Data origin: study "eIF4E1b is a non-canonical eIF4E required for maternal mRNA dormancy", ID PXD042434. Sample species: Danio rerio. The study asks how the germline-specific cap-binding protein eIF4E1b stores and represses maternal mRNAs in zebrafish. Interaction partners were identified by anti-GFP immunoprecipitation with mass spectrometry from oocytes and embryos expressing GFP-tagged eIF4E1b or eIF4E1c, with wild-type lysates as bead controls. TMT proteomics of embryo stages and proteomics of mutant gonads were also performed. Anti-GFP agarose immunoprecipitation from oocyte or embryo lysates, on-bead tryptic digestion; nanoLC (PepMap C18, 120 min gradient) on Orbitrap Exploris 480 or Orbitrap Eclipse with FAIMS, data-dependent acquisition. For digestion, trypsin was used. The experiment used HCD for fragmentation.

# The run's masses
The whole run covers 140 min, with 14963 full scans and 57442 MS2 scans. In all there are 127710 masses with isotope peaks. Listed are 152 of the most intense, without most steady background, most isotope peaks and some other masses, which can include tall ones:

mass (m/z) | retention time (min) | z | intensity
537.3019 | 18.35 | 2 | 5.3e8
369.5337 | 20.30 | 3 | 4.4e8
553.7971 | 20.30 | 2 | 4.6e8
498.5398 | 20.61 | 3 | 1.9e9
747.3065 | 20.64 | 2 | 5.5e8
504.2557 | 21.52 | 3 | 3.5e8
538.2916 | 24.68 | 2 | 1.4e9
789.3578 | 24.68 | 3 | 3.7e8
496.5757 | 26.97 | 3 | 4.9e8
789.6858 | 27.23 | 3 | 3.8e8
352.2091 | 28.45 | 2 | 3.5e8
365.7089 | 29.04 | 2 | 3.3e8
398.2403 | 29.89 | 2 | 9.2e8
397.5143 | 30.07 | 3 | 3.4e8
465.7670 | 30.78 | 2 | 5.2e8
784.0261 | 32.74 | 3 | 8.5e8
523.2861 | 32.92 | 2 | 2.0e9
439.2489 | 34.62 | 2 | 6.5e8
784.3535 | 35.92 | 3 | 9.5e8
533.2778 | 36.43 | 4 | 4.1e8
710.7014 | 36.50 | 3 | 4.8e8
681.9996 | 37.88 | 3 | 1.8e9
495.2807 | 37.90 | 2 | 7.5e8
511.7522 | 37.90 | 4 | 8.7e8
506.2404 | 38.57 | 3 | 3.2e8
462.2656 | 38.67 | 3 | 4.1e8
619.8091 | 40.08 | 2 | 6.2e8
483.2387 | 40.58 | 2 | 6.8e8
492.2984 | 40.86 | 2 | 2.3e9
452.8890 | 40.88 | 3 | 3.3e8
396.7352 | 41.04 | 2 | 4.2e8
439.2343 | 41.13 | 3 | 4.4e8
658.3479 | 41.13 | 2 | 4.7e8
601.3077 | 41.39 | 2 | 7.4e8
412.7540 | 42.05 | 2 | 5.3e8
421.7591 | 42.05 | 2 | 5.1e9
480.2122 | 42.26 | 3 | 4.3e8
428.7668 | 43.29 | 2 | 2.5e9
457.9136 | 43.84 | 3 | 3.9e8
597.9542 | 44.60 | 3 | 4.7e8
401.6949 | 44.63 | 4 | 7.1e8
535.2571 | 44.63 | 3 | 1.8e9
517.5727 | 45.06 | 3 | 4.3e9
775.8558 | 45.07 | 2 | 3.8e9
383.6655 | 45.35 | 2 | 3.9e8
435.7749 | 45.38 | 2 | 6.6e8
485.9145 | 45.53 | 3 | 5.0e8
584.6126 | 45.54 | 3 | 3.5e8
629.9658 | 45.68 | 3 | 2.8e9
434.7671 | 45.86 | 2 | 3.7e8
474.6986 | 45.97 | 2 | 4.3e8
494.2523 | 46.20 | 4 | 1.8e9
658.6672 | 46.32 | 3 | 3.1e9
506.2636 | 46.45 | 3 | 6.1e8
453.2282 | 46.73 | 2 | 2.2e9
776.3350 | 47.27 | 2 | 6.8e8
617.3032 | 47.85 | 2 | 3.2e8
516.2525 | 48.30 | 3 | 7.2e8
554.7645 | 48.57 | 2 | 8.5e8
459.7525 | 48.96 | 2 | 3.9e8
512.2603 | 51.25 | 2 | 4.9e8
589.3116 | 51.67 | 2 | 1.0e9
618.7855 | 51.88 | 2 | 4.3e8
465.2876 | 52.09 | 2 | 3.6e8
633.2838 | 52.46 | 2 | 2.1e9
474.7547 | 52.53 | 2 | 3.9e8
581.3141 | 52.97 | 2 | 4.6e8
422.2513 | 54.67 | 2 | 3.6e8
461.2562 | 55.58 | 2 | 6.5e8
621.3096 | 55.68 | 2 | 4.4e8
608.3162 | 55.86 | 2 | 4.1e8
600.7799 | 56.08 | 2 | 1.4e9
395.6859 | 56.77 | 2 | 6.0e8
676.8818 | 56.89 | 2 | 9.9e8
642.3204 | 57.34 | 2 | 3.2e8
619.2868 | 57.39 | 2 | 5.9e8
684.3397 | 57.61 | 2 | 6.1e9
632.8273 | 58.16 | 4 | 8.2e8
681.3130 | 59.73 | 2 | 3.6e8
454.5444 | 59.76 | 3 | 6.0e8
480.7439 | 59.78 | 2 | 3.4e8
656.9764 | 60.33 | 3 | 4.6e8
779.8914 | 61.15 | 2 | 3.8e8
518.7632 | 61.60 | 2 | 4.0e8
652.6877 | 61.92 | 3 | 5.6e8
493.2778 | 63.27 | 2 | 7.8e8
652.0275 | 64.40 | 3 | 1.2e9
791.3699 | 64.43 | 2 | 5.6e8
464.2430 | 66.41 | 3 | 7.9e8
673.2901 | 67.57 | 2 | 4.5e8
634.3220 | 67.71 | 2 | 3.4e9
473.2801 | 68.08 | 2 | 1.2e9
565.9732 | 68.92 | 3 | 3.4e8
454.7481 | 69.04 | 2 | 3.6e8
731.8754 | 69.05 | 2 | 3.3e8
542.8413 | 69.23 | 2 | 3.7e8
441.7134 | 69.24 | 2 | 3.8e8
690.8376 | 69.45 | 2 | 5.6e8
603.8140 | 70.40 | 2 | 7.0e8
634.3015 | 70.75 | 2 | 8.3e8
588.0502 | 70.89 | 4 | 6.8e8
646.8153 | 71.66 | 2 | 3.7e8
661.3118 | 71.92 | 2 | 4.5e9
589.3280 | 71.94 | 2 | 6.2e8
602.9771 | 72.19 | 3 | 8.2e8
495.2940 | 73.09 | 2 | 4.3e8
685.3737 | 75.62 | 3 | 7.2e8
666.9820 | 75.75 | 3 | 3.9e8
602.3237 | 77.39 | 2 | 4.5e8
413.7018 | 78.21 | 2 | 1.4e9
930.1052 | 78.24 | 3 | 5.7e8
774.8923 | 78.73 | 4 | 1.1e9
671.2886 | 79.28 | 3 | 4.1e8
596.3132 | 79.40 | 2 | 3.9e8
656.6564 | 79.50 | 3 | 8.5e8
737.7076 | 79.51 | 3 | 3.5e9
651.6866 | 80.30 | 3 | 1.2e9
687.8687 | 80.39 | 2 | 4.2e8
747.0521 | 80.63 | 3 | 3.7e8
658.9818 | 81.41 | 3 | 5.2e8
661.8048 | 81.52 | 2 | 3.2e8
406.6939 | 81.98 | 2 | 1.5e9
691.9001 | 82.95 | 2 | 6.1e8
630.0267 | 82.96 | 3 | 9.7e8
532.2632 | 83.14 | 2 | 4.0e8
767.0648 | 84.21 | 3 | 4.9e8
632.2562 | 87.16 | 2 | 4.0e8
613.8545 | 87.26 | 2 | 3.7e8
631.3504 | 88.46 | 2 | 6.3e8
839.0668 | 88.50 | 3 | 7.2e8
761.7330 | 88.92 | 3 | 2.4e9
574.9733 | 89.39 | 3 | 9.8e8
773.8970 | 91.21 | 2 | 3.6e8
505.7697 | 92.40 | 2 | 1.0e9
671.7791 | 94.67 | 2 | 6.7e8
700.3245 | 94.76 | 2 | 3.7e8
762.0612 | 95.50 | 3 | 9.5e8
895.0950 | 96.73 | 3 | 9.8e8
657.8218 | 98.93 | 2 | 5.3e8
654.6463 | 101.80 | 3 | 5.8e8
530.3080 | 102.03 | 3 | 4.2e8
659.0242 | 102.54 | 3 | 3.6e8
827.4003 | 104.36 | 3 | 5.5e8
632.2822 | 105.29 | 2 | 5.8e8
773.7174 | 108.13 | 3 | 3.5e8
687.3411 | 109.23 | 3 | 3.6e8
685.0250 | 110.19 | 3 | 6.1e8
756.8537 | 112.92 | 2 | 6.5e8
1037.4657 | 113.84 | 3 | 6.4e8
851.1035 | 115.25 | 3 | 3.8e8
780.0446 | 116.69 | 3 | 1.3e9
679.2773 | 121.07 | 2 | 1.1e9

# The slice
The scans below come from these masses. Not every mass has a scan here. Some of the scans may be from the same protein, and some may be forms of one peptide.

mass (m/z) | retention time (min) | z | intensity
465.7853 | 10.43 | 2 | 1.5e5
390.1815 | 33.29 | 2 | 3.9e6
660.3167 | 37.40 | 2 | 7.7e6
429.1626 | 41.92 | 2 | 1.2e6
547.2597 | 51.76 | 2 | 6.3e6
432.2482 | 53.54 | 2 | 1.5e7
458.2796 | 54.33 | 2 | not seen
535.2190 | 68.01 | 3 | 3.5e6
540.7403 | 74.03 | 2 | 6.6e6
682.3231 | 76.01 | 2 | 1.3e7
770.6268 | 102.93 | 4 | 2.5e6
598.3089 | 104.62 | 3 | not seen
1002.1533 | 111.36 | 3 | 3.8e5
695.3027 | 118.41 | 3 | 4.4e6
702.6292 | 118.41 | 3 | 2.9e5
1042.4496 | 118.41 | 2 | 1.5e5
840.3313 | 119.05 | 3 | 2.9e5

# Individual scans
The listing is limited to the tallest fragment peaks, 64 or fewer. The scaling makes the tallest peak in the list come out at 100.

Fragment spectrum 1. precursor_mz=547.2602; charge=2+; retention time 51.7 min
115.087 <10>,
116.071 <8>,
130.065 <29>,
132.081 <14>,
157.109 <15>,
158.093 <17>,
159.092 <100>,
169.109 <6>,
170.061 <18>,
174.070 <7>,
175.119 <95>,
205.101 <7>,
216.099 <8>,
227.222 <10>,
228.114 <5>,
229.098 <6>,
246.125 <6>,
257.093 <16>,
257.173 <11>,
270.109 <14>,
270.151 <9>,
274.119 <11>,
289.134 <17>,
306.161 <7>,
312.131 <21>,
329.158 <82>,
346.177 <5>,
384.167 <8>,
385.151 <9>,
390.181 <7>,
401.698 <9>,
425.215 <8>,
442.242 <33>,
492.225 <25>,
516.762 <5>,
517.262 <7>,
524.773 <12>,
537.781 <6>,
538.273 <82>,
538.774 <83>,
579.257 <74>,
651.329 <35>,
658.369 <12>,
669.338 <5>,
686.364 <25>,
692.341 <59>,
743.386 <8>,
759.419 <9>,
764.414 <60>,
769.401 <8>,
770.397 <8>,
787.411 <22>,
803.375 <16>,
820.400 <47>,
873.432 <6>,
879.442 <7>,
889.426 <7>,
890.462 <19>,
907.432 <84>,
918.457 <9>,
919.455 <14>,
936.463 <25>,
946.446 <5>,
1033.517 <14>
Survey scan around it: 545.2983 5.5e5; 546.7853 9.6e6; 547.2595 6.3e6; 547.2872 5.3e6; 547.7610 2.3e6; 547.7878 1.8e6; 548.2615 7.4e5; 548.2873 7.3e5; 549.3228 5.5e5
Assignment: WSQLSGMER (confidence 98%)
Labelled peaks: 159.092 imm(W) | 175.119 y1 | 907.432 y8 | 579.257 y5 | 692.341 y6 | 820.400 y7 | 492.225 y4 | 158.093 y1-NH3 | 803.375 y7-NH3 | 157.109 y1-H2O | 274.119 b2 | 385.151 b3-NH3 | 401.698 y7-H2O 2+ | 384.167 b3-H2O | 889.426 y8-H2O | 246.125 a2
Another precursor seems to contribute: RGDLPFTMR (2+, m/z 546.79): 306.161 y2 | 329.158 b3 | 442.242 b4 | 651.329 y5 | 686.364 b6 | 764.414 y6 | 787.411 b7 | 879.442 y7 | 918.457 b8 | 936.463 y8

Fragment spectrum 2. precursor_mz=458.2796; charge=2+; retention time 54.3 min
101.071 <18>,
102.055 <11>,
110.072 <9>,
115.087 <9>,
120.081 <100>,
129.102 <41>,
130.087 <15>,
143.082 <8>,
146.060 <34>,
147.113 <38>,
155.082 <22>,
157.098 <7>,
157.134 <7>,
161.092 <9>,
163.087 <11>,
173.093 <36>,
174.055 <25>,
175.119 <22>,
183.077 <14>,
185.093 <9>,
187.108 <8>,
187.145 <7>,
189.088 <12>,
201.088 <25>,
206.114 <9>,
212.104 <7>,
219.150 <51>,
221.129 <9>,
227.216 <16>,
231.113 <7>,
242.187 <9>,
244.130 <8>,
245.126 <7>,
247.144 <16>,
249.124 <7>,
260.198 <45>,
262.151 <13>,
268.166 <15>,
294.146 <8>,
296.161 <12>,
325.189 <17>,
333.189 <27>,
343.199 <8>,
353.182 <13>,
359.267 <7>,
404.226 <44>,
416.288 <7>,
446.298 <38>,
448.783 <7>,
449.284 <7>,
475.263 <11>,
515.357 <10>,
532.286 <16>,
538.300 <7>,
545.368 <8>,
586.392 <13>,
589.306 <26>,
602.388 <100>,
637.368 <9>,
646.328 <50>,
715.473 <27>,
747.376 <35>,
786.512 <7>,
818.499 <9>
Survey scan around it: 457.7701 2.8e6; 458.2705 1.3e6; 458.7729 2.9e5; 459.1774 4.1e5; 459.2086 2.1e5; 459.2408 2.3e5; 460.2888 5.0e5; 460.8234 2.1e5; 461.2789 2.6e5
Assignment: EAIGVSVLK (confidence 99%)
Labelled peaks: 602.388 y6 | 260.198 y2 | 129.102 y1-H2O | 446.298 y4 | 147.113 y1 | 173.093 a2 | 715.473 y7 | 201.088 b2 | 130.087 y1-NH3 | 183.077 b2-H2O | 353.182 b4-H2O | 296.161 b3-H2O | 102.055 a1 | 242.187 y2-H2O | 343.199 internal GVSV | 545.368 y5 | 244.130 internal GVS | 786.512 y8 | 359.267 y3

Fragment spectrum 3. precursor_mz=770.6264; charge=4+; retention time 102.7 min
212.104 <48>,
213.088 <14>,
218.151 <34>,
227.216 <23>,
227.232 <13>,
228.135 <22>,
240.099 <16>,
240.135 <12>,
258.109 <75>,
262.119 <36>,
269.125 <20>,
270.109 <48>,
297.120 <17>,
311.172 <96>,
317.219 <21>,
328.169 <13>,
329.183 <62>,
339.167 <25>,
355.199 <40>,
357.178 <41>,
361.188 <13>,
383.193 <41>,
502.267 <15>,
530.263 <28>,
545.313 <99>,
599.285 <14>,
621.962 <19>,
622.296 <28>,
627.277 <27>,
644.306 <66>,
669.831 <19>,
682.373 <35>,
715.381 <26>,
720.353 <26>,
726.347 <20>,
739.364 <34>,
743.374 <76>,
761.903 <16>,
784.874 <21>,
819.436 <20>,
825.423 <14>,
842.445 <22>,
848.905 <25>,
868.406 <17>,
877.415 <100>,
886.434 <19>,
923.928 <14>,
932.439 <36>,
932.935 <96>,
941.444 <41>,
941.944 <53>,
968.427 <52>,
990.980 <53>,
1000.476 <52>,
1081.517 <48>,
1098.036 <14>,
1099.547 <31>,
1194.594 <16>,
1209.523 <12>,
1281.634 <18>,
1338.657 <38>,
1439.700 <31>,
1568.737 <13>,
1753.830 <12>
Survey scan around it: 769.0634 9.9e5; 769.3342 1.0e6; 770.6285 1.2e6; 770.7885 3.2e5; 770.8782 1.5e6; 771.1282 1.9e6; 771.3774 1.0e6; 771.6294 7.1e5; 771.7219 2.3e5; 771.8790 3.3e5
Assignment: EAGVPDGLFNVVQGGAETGSLLC[+45.9877]HHPMVAK (confidence 90%)
Labelled peaks: 877.415 y17 2+ | 545.313 y5 | 932.935 y18-NH3 2+ | 258.109 b3 | 644.306 internal PDGLFN | 329.183 a4 | 990.980 y19 2+ | 941.944 y18 2+ isotope | 968.427 y8 | 1000.476 b10 | 1081.517 y9 | 270.109 internal PDG | 357.178 b4 | 383.193 internal PDGL | 941.444 y18 2+ | 1338.657 y12 | 262.119 internal FN | 932.439 y18-H2O 2+ | 682.373 y6 | 739.364 b8 | 218.151 y2 | 1099.547 b11 | 1439.700 y13 | 530.263 internal PDGLF | 720.353 y13 2+ | 339.167 b4-H2O | 848.905 y16 2+ | 228.135 internal VQ | 784.874 y14 2+ | 317.219 y3 | 819.436 y7 | 886.434 b9 | 669.831 y12 2+ | 1281.634 y11 | 240.099 b3-H2O | 1194.594 y10 | 213.088 internal PD | 361.188 internal FNV | 328.169 internal PMV | 1568.737 y14 | 1753.830 y17

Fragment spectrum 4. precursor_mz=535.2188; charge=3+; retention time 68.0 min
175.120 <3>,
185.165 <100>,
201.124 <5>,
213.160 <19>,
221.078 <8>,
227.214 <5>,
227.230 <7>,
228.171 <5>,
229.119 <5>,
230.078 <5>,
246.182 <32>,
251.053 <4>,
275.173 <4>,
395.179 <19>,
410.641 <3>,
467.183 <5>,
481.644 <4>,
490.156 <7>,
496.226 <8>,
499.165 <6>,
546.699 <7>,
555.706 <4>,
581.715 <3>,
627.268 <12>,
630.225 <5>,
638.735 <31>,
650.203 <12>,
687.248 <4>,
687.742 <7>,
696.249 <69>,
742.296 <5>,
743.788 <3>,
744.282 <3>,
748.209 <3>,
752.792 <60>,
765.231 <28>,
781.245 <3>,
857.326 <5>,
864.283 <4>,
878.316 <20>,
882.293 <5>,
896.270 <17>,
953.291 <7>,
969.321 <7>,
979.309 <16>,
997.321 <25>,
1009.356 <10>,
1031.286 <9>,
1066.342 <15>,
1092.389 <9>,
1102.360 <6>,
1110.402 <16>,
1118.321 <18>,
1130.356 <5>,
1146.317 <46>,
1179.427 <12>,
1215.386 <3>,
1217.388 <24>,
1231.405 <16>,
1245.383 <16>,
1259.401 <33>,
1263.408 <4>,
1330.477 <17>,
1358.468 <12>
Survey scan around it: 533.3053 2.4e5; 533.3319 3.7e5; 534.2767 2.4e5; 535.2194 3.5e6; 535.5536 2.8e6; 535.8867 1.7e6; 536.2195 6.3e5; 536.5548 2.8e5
Assignment: VLDNC[+45.9877]RDDMTC[+45.9877]VK (confidence 90%)
Labelled peaks: 185.165 a2 | 696.249 y11 2+ | 752.792 y12 2+ | 246.182 y2 | 638.735 y10 2+ | 213.160 b2 | 395.179 y3 | 1330.477 a11 | 627.268 y5 | 1358.468 b11 | 496.226 y4 | 687.742 y11-NH3 2+ | 228.171 y2-H2O | 230.078 internal DN | 857.326 y7 | 742.296 y6 | 630.225 y10-NH3 2+ | 229.119 internal LD | 201.124 internal LD-CO | 687.248 y11-H2O 2+ | 251.053 internal TC[+45.9877] | 744.282 y12-NH3 2+ | 743.788 y12-H2O 2+ | 581.715 y9 2+

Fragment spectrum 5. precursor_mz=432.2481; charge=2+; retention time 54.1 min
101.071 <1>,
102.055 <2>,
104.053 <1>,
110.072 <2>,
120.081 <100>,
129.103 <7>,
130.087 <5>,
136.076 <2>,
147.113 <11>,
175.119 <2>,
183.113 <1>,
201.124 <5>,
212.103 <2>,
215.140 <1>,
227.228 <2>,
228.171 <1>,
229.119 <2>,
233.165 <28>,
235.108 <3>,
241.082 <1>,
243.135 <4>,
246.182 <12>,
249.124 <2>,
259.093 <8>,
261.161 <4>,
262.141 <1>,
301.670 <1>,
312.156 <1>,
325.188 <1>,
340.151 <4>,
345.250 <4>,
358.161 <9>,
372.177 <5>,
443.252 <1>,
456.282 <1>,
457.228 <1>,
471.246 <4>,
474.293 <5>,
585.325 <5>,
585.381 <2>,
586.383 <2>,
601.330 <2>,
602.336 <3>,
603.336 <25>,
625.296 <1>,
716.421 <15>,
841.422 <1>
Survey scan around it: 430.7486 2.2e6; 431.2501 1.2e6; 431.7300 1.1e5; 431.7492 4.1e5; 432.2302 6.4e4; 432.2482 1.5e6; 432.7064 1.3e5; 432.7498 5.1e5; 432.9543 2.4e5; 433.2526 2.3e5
Assignment: FLEEVVK (confidence 99%)
Labelled peaks: 120.081 imm(F) | 233.165 a2 | 603.336 y5 | 716.421 y6 | 246.182 y2 | 147.113 y1 | 358.161 internal EEV | 259.093 internal EE | 129.103 y1-H2O | 130.087 y1-NH3 | 372.177 internal LEE | 474.293 y4 | 585.325 y5-H2O | 201.124 internal EV-CO | 471.246 internal LEEV | 345.250 y3 | 340.151 internal EEV-H2O | 261.161 b2 | 243.135 internal LE | 102.055 imm(E) | 229.119 internal EV | 215.140 internal LE-CO | 228.171 y2-H2O | 457.228 internal EEVV | 456.282 y4-H2O | 241.082 internal EE-H2O

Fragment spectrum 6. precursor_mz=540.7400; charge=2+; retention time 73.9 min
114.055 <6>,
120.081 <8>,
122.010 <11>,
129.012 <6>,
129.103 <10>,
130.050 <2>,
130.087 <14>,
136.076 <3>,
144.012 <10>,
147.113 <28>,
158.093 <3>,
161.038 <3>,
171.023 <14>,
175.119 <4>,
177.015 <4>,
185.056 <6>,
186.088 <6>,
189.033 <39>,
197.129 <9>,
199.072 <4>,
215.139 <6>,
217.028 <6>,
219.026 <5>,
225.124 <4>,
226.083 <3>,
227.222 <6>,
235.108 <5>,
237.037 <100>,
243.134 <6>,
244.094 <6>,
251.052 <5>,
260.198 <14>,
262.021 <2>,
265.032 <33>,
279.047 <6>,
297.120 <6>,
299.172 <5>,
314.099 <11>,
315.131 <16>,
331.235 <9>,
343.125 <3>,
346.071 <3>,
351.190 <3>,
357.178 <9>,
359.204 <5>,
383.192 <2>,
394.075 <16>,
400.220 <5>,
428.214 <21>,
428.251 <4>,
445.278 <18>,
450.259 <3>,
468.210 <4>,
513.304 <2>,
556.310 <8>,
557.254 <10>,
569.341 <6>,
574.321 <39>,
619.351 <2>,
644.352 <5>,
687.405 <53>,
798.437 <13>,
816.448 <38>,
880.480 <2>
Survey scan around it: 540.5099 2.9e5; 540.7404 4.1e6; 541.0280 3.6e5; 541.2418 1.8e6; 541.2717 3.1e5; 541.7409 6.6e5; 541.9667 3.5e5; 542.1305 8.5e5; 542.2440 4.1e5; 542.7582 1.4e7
Assignment: DC[+45.9877]ELENAIK (confidence 90%)
Labelled peaks: 237.037 a2 | 687.405 y6 | 574.321 y5 | 816.448 y7 | 265.032 b2 | 147.113 y1 | 428.214 internal LENA | 445.278 y4 | 394.075 b3 | 315.131 internal ENA | 130.087 y1-NH3 | 260.198 y2 | 798.437 y7-H2O | 129.103 y1-H2O | 331.235 y3 | 357.178 internal LEN | 556.310 y5-H2O | 215.139 internal EL-CO | 244.094 internal EN | 279.047 internal C[+45.9877]E | 186.088 internal NA | 243.134 internal EL | 297.120 internal ENA-H2O | 299.172 internal NAI | 251.052 internal C[+45.9877]E-CO | 225.124 internal EL-H2O | 428.251 y4-NH3 | 226.083 internal EN-H2O | 158.093 internal NA-CO

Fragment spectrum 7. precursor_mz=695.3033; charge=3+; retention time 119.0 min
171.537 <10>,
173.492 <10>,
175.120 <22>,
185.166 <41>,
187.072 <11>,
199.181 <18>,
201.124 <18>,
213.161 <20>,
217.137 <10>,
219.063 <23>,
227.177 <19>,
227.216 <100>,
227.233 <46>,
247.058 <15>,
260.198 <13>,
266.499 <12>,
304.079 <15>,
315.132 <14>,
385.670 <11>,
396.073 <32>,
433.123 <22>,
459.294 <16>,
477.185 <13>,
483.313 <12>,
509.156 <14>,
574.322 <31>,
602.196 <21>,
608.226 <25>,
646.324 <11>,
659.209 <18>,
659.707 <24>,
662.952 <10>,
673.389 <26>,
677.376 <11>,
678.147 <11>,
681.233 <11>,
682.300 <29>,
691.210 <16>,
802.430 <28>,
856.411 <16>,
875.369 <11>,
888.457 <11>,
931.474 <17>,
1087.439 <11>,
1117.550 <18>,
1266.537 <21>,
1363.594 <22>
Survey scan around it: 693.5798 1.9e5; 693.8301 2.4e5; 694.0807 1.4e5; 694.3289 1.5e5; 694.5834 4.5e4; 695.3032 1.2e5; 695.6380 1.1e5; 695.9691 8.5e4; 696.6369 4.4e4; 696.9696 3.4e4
Assignment: VLC[+45.9877]DMIPC[+45.9877]GEEEVDQAIK (confidence 90%)
Labelled peaks: 185.166 a2 | 396.073 internal C[+45.9877]DM | 574.322 y5 | 682.300 y12 2+ | 802.430 y7 | 673.389 y6 | 608.226 b5 | 1363.594 y12 | 433.123 internal PC[+45.9877]GE | 1266.537 y11 | 213.161 b2 | 1117.550 y10 | 931.474 y8 | 691.210 internal PC[+45.9877]GEEE | 459.294 y4 | 304.079 internal PC[+45.9877]G | 509.156 internal LC[+45.9877]DM | 315.132 internal DQA | 477.185 b4 | 260.198 y2

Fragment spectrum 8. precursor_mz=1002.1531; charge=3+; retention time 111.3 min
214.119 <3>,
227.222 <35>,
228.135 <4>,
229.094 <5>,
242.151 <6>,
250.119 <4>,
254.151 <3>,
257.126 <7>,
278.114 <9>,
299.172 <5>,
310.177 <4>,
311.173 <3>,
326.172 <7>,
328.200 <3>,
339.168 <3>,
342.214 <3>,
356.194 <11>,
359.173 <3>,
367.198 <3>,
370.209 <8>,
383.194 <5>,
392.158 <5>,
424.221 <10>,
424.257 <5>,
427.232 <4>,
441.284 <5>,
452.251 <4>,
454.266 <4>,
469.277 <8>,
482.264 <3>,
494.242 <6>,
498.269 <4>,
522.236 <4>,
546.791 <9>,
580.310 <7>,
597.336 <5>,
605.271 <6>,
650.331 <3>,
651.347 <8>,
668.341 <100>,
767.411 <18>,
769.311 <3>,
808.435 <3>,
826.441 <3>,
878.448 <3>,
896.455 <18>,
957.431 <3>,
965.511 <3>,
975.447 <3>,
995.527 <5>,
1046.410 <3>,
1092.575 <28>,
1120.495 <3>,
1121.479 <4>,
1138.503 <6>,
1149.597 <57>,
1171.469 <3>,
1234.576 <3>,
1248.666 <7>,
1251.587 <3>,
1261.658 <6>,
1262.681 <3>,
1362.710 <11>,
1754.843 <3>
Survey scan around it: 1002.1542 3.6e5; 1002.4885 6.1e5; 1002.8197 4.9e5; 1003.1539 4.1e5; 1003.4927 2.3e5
Assignment: VAANLQAGTC[+45.9877]YINNYNVGPVEVPFGGYK (confidence 90%)
Labelled peaks: 668.341 y6 | 1149.597 y11 | 1092.575 y10 | 767.411 y7 | 896.455 y8 | 1362.710 y13 | 356.194 b4 | 424.221 y4 | 546.791 y10 2+ | 278.114 internal NY | 469.277 b5 | 370.209 internal AANL | 651.347 b7-NH3 | 580.310 b6-NH3 | 1248.666 y12 | 326.172 internal PVE | 257.126 internal AAN | 1138.503 b11 | 242.151 b3 | 383.194 internal GPVE | 392.158 internal NNY | 299.172 internal ANL | 229.094 internal NN | 441.284 a5 | 995.527 y9 | 597.336 b6 | 228.135 internal NL | 427.232 internal ANLQ | 498.269 y9 2+ | 310.177 y2 | 522.236 internal PFGGY | 1121.479 b11-NH3 | 250.119 internal NY-CO | 452.251 b5-NH3 | 254.151 internal VGP | 1234.576 b12-NH3 | 878.448 y8-H2O | 808.435 b9-H2O | 367.198 y3 | 826.441 b9 | 975.447 b10 | 339.168 b4-NH3 | 957.431 b10-H2O | 1120.495 b11-H2O | 359.173 internal PFGG | 1251.587 b12 | 214.119 internal NV | 328.200 a4

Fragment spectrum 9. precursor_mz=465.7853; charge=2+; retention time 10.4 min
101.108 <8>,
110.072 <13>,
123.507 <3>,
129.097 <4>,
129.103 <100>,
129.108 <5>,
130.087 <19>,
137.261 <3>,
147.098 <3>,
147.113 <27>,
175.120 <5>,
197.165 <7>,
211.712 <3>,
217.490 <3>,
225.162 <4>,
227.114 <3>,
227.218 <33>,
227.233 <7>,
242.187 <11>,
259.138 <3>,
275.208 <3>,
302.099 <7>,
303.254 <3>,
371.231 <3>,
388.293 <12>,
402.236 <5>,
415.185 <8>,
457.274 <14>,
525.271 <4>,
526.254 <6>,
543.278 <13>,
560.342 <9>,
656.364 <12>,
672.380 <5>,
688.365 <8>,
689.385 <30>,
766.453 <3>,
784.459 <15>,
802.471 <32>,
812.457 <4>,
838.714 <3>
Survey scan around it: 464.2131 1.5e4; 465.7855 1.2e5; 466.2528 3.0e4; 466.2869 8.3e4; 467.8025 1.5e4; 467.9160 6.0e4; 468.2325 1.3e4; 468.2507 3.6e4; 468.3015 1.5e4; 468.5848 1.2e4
Assignment: KLEEGVKK (confidence 45%); or KELEGVKK (confidence 5%)
Labelled peaks, taking the likeliest candidate: 129.103 y1-H2O | 802.471 y7 | 689.385 y6 | 147.113 y1 | 130.087 y1-NH3 | 784.459 b7 | 457.274 prec-NH3 2+ | 656.364 b6 | 242.187 b2 | 560.342 y5 | 415.185 internal EEGV | 101.108 a1 | 225.162 b2-NH3 | 766.453 b7-H2O | 371.231 b3 | 275.208 y2

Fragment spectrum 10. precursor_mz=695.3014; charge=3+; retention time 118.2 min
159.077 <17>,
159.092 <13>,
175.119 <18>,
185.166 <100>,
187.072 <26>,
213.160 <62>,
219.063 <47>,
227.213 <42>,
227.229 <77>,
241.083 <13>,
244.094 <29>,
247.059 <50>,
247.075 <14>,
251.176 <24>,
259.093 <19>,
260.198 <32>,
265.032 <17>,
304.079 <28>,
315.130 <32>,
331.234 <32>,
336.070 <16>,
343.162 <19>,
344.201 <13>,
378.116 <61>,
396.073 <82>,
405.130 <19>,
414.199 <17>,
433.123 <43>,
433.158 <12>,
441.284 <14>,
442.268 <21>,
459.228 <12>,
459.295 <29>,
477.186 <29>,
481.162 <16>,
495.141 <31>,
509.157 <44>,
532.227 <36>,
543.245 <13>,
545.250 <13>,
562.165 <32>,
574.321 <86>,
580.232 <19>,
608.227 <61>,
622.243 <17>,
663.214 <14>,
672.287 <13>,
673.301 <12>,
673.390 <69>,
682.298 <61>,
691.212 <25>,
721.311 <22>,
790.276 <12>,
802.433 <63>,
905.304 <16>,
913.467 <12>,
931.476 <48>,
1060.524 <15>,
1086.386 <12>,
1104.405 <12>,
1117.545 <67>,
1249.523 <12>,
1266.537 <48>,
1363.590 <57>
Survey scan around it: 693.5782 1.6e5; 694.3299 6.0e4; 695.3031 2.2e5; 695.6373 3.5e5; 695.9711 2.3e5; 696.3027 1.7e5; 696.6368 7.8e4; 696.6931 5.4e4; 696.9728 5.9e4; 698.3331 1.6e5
Same precursor as scan 7. Shared peaks include that scan's y5, y6, y7, y8, y10, y11, y12 and y12 2+.
Assignment: VLC[+45.9877]DMIPC[+45.9877]GEEEVDQAIK (confidence 90%)
Labelled peaks: 185.166 a2 | 574.321 y5 | 396.073 internal C[+45.9877]DM | 673.390 y6 | 1117.545 y10 | 802.433 y7 | 213.160 b2 | 682.298 y12 2+ | 378.116 internal LC[+45.9877]D | 608.227 b5 | 1363.590 y12 | 247.059 internal PC[+45.9877] | 931.476 y8 | 1266.537 y11 | 219.063 internal PC[+45.9877]-CO | 509.157 internal LC[+45.9877]DM | 433.123 internal PC[+45.9877]GE | 315.130 internal DQA | 260.198 y2 | 331.234 y3 | 562.165 internal PC[+45.9877]GEE | 459.295 y4 | 244.094 internal DQ | 477.186 b4 | 304.079 internal PC[+45.9877]G | 187.072 internal GE | 691.212 internal PC[+45.9877]GEEE | 721.311 b6 | 442.268 y4-NH3 | 580.232 a5 | 343.162 internal VDQ | 259.093 internal EE | 265.032 internal C[+45.9877]D | 159.077 internal GE-CO | 414.199 internal VDQA | 336.070 internal C[+45.9877]GE | 1060.524 y9 | 247.075 internal DM | 441.284 y4-H2O | 241.083 internal EE-H2O | 673.301 y12-H2O 2+ | 913.467 y8-H2O | 1249.523 y11-NH3

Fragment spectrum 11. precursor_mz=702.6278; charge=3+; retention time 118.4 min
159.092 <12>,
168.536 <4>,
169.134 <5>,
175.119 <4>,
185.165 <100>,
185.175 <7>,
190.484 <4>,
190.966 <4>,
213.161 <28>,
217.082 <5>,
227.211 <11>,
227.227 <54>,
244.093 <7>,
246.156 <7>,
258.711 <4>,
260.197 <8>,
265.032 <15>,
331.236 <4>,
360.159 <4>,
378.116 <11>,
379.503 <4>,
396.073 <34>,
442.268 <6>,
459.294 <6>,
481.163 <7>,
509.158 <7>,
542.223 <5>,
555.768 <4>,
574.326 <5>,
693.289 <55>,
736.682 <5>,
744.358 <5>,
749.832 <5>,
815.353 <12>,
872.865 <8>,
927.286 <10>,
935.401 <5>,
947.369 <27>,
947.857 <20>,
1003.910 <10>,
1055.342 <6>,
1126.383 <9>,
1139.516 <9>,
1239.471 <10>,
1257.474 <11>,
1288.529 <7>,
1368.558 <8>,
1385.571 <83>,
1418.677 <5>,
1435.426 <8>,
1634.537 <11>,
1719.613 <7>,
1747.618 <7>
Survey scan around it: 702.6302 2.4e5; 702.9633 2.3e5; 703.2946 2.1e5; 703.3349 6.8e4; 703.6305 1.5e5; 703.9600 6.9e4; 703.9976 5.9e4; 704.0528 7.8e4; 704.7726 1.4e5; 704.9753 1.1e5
Assignment: VLC[Methylthio]DMIPC[Methylthio]GEEEVDQAIK with a sodium ion in place of a proton (+21.982 Da); the site is not settled (confidence 40%)
Labelled peaks: 185.165 a2 | 1385.571 y12 | 693.289 y12 2+ | 396.073 internal C[+45.9877]DM | 213.161 b2 | 947.369 y16 2+ | 265.032 internal C[+45.9877]D | 815.353 y14 2+ | 378.116 internal LC[+45.9877]D | 1003.910 y17 2+ | 1139.516 y10 | 260.197 y2 | 872.865 y15 2+ | 1368.558 y12-NH3 | 244.093 internal DQ | 509.158 internal LC[+45.9877]DM | 1288.529 y11 | 459.294 y4 | 442.268 y4-NH3 | 574.326 y5 | 749.832 y13 2+ | 331.236 y3 | 360.159 internal DMI

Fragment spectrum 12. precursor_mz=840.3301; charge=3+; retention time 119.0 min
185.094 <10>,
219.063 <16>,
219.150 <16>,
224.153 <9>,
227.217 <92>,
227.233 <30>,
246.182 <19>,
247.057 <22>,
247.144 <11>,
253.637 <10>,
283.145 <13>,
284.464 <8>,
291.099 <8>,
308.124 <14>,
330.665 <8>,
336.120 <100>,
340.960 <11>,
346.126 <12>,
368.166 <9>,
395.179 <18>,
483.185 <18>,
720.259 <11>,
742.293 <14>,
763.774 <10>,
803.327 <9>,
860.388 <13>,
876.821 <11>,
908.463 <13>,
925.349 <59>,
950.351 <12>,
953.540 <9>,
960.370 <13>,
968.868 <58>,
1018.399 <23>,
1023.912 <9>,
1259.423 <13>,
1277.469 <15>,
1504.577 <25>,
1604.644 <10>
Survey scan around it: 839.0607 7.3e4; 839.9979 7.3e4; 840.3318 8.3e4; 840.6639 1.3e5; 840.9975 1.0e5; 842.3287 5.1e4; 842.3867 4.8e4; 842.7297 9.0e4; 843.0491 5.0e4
Assignment: DGYFVSPC[+45.9877]VLDNC[+45.9877]RDDMTC[+45.9877]VK picked at isotope +1 (confidence 90%)
Labelled peaks: 336.120 b3 | 925.349 y15 2+ | 968.868 y16 2+ | 1504.577 y12 | 1018.399 y17 2+ | 247.057 internal PC[+45.9877] | 246.182 y2 | 483.185 b4 | 395.179 y3 | 219.150 internal FV-CO | 219.063 internal PC[+45.9877]-CO | 308.124 a3 | 742.293 y6 | 1259.423 y10-NH3 | 346.126 internal PC[+45.9877]V | 876.821 y14 2+ | 247.144 internal FV | 185.094 internal SP

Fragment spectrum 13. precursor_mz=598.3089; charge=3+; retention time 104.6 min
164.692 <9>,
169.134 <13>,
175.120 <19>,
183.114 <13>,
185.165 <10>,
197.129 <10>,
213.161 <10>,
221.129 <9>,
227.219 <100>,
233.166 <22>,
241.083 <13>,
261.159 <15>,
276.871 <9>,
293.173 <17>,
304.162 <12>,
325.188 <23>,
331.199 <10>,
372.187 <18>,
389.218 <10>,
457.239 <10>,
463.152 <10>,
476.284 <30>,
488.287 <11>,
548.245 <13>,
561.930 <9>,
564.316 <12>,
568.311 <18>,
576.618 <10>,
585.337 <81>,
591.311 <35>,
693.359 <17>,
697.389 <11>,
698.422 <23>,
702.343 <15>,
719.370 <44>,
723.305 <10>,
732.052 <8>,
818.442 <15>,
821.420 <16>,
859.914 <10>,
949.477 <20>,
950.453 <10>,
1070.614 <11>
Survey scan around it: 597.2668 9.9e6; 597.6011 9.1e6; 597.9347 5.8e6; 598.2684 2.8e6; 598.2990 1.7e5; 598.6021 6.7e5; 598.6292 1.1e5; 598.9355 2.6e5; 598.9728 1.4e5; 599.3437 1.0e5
Assignment: LFMDTDLMQLPVQNK (confidence 85%)
Labelled peaks: 585.337 y5 | 325.188 internal PVQ | 698.422 y6 | 233.166 a2 | 568.311 y5-NH3 | 372.187 y3-NH3 | 293.173 y5 2+ | 261.159 b2 | 1070.614 y9 | 488.287 y4 | 723.305 b6 | 463.152 internal MDTD | 389.218 y3

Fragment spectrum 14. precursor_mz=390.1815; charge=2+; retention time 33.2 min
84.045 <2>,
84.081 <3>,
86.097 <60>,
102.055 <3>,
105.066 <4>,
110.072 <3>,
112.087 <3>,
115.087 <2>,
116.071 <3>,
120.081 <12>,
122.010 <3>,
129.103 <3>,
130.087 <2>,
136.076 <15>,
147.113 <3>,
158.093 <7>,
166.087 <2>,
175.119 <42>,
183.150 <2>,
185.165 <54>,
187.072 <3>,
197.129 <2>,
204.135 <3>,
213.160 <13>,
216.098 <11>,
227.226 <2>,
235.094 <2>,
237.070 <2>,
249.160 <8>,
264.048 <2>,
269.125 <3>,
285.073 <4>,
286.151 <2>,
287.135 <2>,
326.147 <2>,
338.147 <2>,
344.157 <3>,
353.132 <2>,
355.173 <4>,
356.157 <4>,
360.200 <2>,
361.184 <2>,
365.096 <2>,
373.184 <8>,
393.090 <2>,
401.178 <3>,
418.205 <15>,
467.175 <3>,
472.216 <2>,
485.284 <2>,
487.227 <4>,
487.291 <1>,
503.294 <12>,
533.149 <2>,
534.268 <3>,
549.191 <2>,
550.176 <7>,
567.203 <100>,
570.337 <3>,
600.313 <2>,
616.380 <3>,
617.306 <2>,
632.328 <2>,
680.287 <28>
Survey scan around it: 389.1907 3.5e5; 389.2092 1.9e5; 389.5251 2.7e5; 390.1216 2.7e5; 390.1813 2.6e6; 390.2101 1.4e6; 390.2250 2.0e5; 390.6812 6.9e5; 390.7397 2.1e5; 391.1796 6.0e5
Assignment: VLC[+45.9877]GGER (confidence 90%)
Labelled peaks: 567.203 y5 | 86.097 imm(L/I) | 185.165 a2 | 175.119 y1 | 680.287 y6 | 418.205 y4 | 213.160 b2 | 550.176 y5-NH3 | 158.093 y1-NH3 | 401.178 y4-NH3 | 112.087 imm(R-NH3) | 187.072 internal GE | 102.055 imm(E) | 344.157 y3-NH3 | 264.048 internal C[+45.9877]GG | 393.090 internal C[+45.9877]GGE | 361.184 y3 | 286.151 y2-H2O | 84.045 imm(E-H2O) | 549.191 y5-H2O | 287.135 y2-NH3

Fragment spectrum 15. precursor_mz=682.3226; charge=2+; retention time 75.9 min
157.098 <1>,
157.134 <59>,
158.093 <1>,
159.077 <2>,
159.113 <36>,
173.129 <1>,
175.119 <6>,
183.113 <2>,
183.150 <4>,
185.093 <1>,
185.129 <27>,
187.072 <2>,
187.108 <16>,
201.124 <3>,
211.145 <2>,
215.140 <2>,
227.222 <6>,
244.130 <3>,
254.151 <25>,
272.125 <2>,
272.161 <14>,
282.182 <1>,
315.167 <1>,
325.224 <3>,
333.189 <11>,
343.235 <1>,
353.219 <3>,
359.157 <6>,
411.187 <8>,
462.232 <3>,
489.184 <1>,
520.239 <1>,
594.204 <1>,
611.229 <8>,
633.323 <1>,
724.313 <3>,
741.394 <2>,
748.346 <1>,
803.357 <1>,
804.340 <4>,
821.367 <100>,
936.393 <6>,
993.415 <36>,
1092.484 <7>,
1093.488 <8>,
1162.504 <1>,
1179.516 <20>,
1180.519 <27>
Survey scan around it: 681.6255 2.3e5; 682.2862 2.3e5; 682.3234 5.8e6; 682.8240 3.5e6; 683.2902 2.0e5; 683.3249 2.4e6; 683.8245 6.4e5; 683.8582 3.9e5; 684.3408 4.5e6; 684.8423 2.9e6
Assignment: AISVGDPLC[+45.9877]EGTR (confidence 90%)
Labelled peaks: 821.367 y7 | 157.134 a2 | 993.415 y9 | 159.113 internal SV-CO | 185.129 b2 | 1180.519 y11 isotope | 254.151 b3-H2O | 1179.516 y11 | 187.108 internal SV | 272.161 b3 | 333.189 y3 | 1093.488 y10 isotope | 611.229 y5 | 411.187 y7 2+ | 1092.484 y10 | 359.157 internal SVGD | 936.393 y8 | 175.119 y1 | 183.150 internal PL-CO | 804.340 y7-NH3 | 353.219 b4-H2O | 244.130 internal SVG | 724.313 y6 | 201.124 internal IS | 462.232 y4 | 211.145 internal PL | 183.113 internal IS-H2O | 272.125 internal VGD | 187.072 internal EG | 159.077 internal GT | 594.204 y5-NH3 | 489.184 internal PLC[+45.9877]E | 173.129 internal IS-CO | 158.093 y1-NH3 | 157.098 internal VG | 803.357 y7-H2O

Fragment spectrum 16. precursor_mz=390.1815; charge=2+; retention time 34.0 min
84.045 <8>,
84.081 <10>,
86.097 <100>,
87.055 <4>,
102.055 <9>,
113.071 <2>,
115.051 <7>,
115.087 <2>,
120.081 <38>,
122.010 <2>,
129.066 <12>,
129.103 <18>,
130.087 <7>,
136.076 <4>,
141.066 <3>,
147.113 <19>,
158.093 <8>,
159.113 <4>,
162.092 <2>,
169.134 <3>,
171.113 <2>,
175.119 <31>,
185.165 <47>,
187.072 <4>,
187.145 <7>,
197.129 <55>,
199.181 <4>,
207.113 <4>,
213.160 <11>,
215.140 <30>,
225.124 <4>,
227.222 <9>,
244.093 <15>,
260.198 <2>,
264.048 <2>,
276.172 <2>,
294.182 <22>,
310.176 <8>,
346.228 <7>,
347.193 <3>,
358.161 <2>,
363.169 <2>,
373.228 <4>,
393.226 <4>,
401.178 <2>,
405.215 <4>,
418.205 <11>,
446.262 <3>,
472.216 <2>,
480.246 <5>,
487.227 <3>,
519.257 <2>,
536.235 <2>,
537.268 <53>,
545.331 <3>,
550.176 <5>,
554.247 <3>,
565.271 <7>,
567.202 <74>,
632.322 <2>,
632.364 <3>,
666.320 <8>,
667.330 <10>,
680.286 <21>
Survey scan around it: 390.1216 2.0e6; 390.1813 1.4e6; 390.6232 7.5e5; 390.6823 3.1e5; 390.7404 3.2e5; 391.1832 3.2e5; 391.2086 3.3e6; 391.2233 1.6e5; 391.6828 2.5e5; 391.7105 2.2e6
Same precursor as scan 14. Recurring here: that scan's b2, y1, y4, y5 and y6.
Assignment: VLC[+45.9877]GGER (confidence 90%)
Labelled peaks: 86.097 imm(L/I) | 567.202 y5 | 185.165 a2 | 175.119 y1 | 680.286 y6 | 244.093 internal GGE | 418.205 y4 | 213.160 b2 | 102.055 imm(E) | 158.093 y1-NH3 | 84.045 imm(E-H2O) | 115.051 internal GG | 550.176 y5-NH3 | 87.055 internal GG-CO | 187.072 internal GE | 264.048 internal C[+45.9877]GG | 401.178 y4-NH3

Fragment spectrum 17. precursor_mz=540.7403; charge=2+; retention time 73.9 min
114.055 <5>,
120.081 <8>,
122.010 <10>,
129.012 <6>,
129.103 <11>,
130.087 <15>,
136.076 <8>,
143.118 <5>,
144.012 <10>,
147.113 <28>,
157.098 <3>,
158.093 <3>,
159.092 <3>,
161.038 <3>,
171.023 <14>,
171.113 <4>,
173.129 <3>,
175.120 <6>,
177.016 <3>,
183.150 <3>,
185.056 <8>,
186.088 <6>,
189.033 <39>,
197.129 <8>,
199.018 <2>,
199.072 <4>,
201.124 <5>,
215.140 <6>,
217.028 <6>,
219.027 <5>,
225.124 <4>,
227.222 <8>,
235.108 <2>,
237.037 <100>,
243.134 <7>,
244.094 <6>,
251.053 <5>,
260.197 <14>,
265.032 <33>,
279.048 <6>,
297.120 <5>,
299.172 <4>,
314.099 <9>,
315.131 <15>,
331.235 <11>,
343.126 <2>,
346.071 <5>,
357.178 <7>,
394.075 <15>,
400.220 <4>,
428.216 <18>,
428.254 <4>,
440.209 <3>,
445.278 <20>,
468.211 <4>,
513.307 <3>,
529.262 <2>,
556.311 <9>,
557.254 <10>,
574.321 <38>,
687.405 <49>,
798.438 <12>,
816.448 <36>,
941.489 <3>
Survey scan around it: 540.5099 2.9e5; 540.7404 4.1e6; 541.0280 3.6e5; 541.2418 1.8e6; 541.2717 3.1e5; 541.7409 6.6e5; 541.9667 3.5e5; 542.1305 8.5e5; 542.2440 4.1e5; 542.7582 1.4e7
Same precursor as scan 6 and at about the same time. Recurring here: scan 6's b3, y1, y2, y3, y4, y5, y6 and y7.
Assignment: DC[+45.9877]ELENAIK (confidence 90%)
Labelled peaks: 237.037 a2 | 687.405 y6 | 574.321 y5 | 816.448 y7 | 265.032 b2 | 147.113 y1 | 445.278 y4 | 428.216 internal LENA | 315.131 internal ENA | 394.075 b3 | 130.087 y1-NH3 | 260.197 y2 | 798.438 y7-H2O | 129.103 y1-H2O | 331.235 y3 | 556.311 y5-H2O | 357.178 internal LEN | 243.134 internal EL | 186.088 internal NA | 215.140 internal EL-CO | 279.048 internal C[+45.9877]E | 244.094 internal EN | 297.120 internal ENA-H2O | 251.053 internal C[+45.9877]E-CO | 428.254 y4-NH3 | 299.172 internal NAI | 225.124 internal EL-H2O | 158.093 internal NA-CO

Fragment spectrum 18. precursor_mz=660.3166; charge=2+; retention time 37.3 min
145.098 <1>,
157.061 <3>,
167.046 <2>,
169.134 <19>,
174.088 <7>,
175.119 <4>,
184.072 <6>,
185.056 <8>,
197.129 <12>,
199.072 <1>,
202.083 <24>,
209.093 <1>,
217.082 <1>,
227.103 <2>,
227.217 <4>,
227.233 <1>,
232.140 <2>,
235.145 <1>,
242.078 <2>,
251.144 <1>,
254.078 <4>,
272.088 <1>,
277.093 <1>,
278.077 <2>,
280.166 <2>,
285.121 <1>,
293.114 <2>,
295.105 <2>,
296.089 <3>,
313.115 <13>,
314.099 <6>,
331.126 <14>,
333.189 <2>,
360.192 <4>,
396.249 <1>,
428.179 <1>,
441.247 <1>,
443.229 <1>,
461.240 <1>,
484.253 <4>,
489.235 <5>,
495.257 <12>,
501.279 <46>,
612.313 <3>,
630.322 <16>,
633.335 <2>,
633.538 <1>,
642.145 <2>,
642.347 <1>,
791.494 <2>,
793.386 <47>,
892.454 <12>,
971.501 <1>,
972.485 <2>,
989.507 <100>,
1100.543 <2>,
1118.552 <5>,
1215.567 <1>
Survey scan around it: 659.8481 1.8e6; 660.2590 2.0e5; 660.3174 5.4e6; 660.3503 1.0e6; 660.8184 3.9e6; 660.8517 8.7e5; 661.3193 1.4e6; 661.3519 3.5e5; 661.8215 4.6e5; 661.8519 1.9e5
Assignment: NSEPVYEPATGR (confidence 99%)
Labelled peaks: 989.507 y9 | 793.386 y7 | 501.279 y5 | 202.083 b2 | 169.134 internal PV-CO | 630.322 y6 | 331.126 b3 | 313.115 b3-H2O | 197.129 internal PV | 495.257 y9 2+ | 892.454 y8 | 185.056 b2-NH3 | 174.088 a2 | 184.072 b2-H2O | 314.099 b3-NH3 | 1118.552 y10 | 489.235 internal EPVY | 484.253 y5-NH3 | 175.119 y1 | 360.192 internal PVY | 612.313 y6-H2O | 972.485 y9-NH3 | 293.114 internal YE | 232.140 y2 | 227.103 internal EP | 333.189 y3 | 1100.543 y10-H2O | 199.072 internal SE-H2O | 217.082 internal SE | 971.501 y9-H2O | 209.093 internal EP-H2O | 428.179 b4

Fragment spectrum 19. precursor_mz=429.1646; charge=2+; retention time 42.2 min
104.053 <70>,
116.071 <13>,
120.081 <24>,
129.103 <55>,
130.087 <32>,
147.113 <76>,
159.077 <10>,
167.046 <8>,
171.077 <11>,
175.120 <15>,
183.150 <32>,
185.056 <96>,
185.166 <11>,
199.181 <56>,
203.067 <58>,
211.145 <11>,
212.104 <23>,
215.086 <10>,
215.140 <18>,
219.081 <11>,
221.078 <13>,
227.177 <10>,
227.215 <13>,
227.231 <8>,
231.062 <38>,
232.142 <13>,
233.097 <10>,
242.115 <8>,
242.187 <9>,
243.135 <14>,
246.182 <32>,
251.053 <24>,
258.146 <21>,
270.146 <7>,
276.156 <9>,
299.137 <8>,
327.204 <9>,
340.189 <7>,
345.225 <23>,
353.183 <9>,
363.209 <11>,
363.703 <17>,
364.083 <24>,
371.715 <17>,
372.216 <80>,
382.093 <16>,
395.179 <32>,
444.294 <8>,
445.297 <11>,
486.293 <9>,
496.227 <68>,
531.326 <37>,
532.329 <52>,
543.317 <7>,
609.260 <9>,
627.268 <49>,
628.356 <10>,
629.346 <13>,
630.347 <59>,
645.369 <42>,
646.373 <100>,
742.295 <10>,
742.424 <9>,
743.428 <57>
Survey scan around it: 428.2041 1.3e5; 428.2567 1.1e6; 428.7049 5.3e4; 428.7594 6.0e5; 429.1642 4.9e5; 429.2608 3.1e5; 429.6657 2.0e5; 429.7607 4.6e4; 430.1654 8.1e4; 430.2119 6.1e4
Compared with scan 4, this peptide measures about 746.32 Da lighter. Recurring here: that scan's y2, y3, y4, y5 and y6.
Assignment: DDMTC[+45.9877]VK (confidence 90%)
Labelled peaks: 147.113 y1 | 104.053 imm(M) | 496.227 y4 | 203.067 a2 | 129.103 y1-H2O | 627.268 y5 | 231.062 b2 | 130.087 y1-NH3 | 395.179 y3 | 246.182 y2 | 364.083 internal MTC[+45.9877]-H2O | 382.093 internal MTC[+45.9877] | 742.295 y6 | 609.260 y5-H2O

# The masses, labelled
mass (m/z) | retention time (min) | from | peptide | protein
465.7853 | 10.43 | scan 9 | KLEEGVKK (only a guess) | -
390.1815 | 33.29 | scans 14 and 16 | VLC[+45.9877]GGER | aldh9a1a
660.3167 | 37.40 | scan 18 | NSEPVYEPATGR | aldh9a1a
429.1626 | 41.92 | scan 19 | DDMTC[+45.9877]VK | aldh9a1a (or a close relative)
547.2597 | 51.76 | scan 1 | WSQLSGMER | aldh9a1a
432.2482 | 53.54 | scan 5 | FLEEVVK | aldh9a1a
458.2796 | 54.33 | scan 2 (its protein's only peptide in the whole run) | EAIGVSVLK | retsat (rests on one peptide)
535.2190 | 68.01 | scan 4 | VLDNC[+45.9877]RDDMTC[+45.9877]VK | aldh9a1a
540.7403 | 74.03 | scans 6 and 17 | DC[+45.9877]ELENAIK | aldh9a1a
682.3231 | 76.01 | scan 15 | AISVGDPLC[+45.9877]EGTR | aldh9a1a
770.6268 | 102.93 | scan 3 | EAGVPDGLFNVVQGGAETGSLLC[+45.9877]HHPMVAK | aldh9a1a
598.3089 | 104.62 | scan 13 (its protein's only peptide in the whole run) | LFMDTDLMQLPVQNK | fech (rests on one peptide)
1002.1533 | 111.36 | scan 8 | VAANLQAGTC[+45.9877]YINNYNVGPVEVPFGGYK | aldh9a1a
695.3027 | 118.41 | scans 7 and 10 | VLC[+45.9877]DMIPC[+45.9877]GEEEVDQAIK | aldh9a1a
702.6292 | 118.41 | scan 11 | VLC[Methylthio]DMIPC[Methylthio]GEEEVDQAIK with a sodium ion in place of a proton (+21.982 Da); the site is not settled (only a guess) | aldh9a1a, if the peptide is right
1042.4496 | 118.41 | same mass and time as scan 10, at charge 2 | VLC[+45.9877]DMIPC[+45.9877]GEEEVDQAIK | aldh9a1a
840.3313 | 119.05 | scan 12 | DGYFVSPC[+45.9877]VLDNC[+45.9877]RDDMTC[+45.9877]VK picked at isotope +1 | aldh9a1a

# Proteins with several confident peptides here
- Scans 1, 3, 4, 5, 6, 7, 8, 10, 12, 14, 15, 16, 17, 18 and 19: 12 peptides of 4-trimethylaminobutyraldehyde dehydrogenase A (aldh9a1a, Q7ZVB2). These scans cover residues 41-70, 79-87, 212-241, 280-288, 318-324, 328-340, 367-373, 383-403 and 448-475 of its 508 residues. 1 of the peptides could also come from a close relative. Scan 11 may belong here too.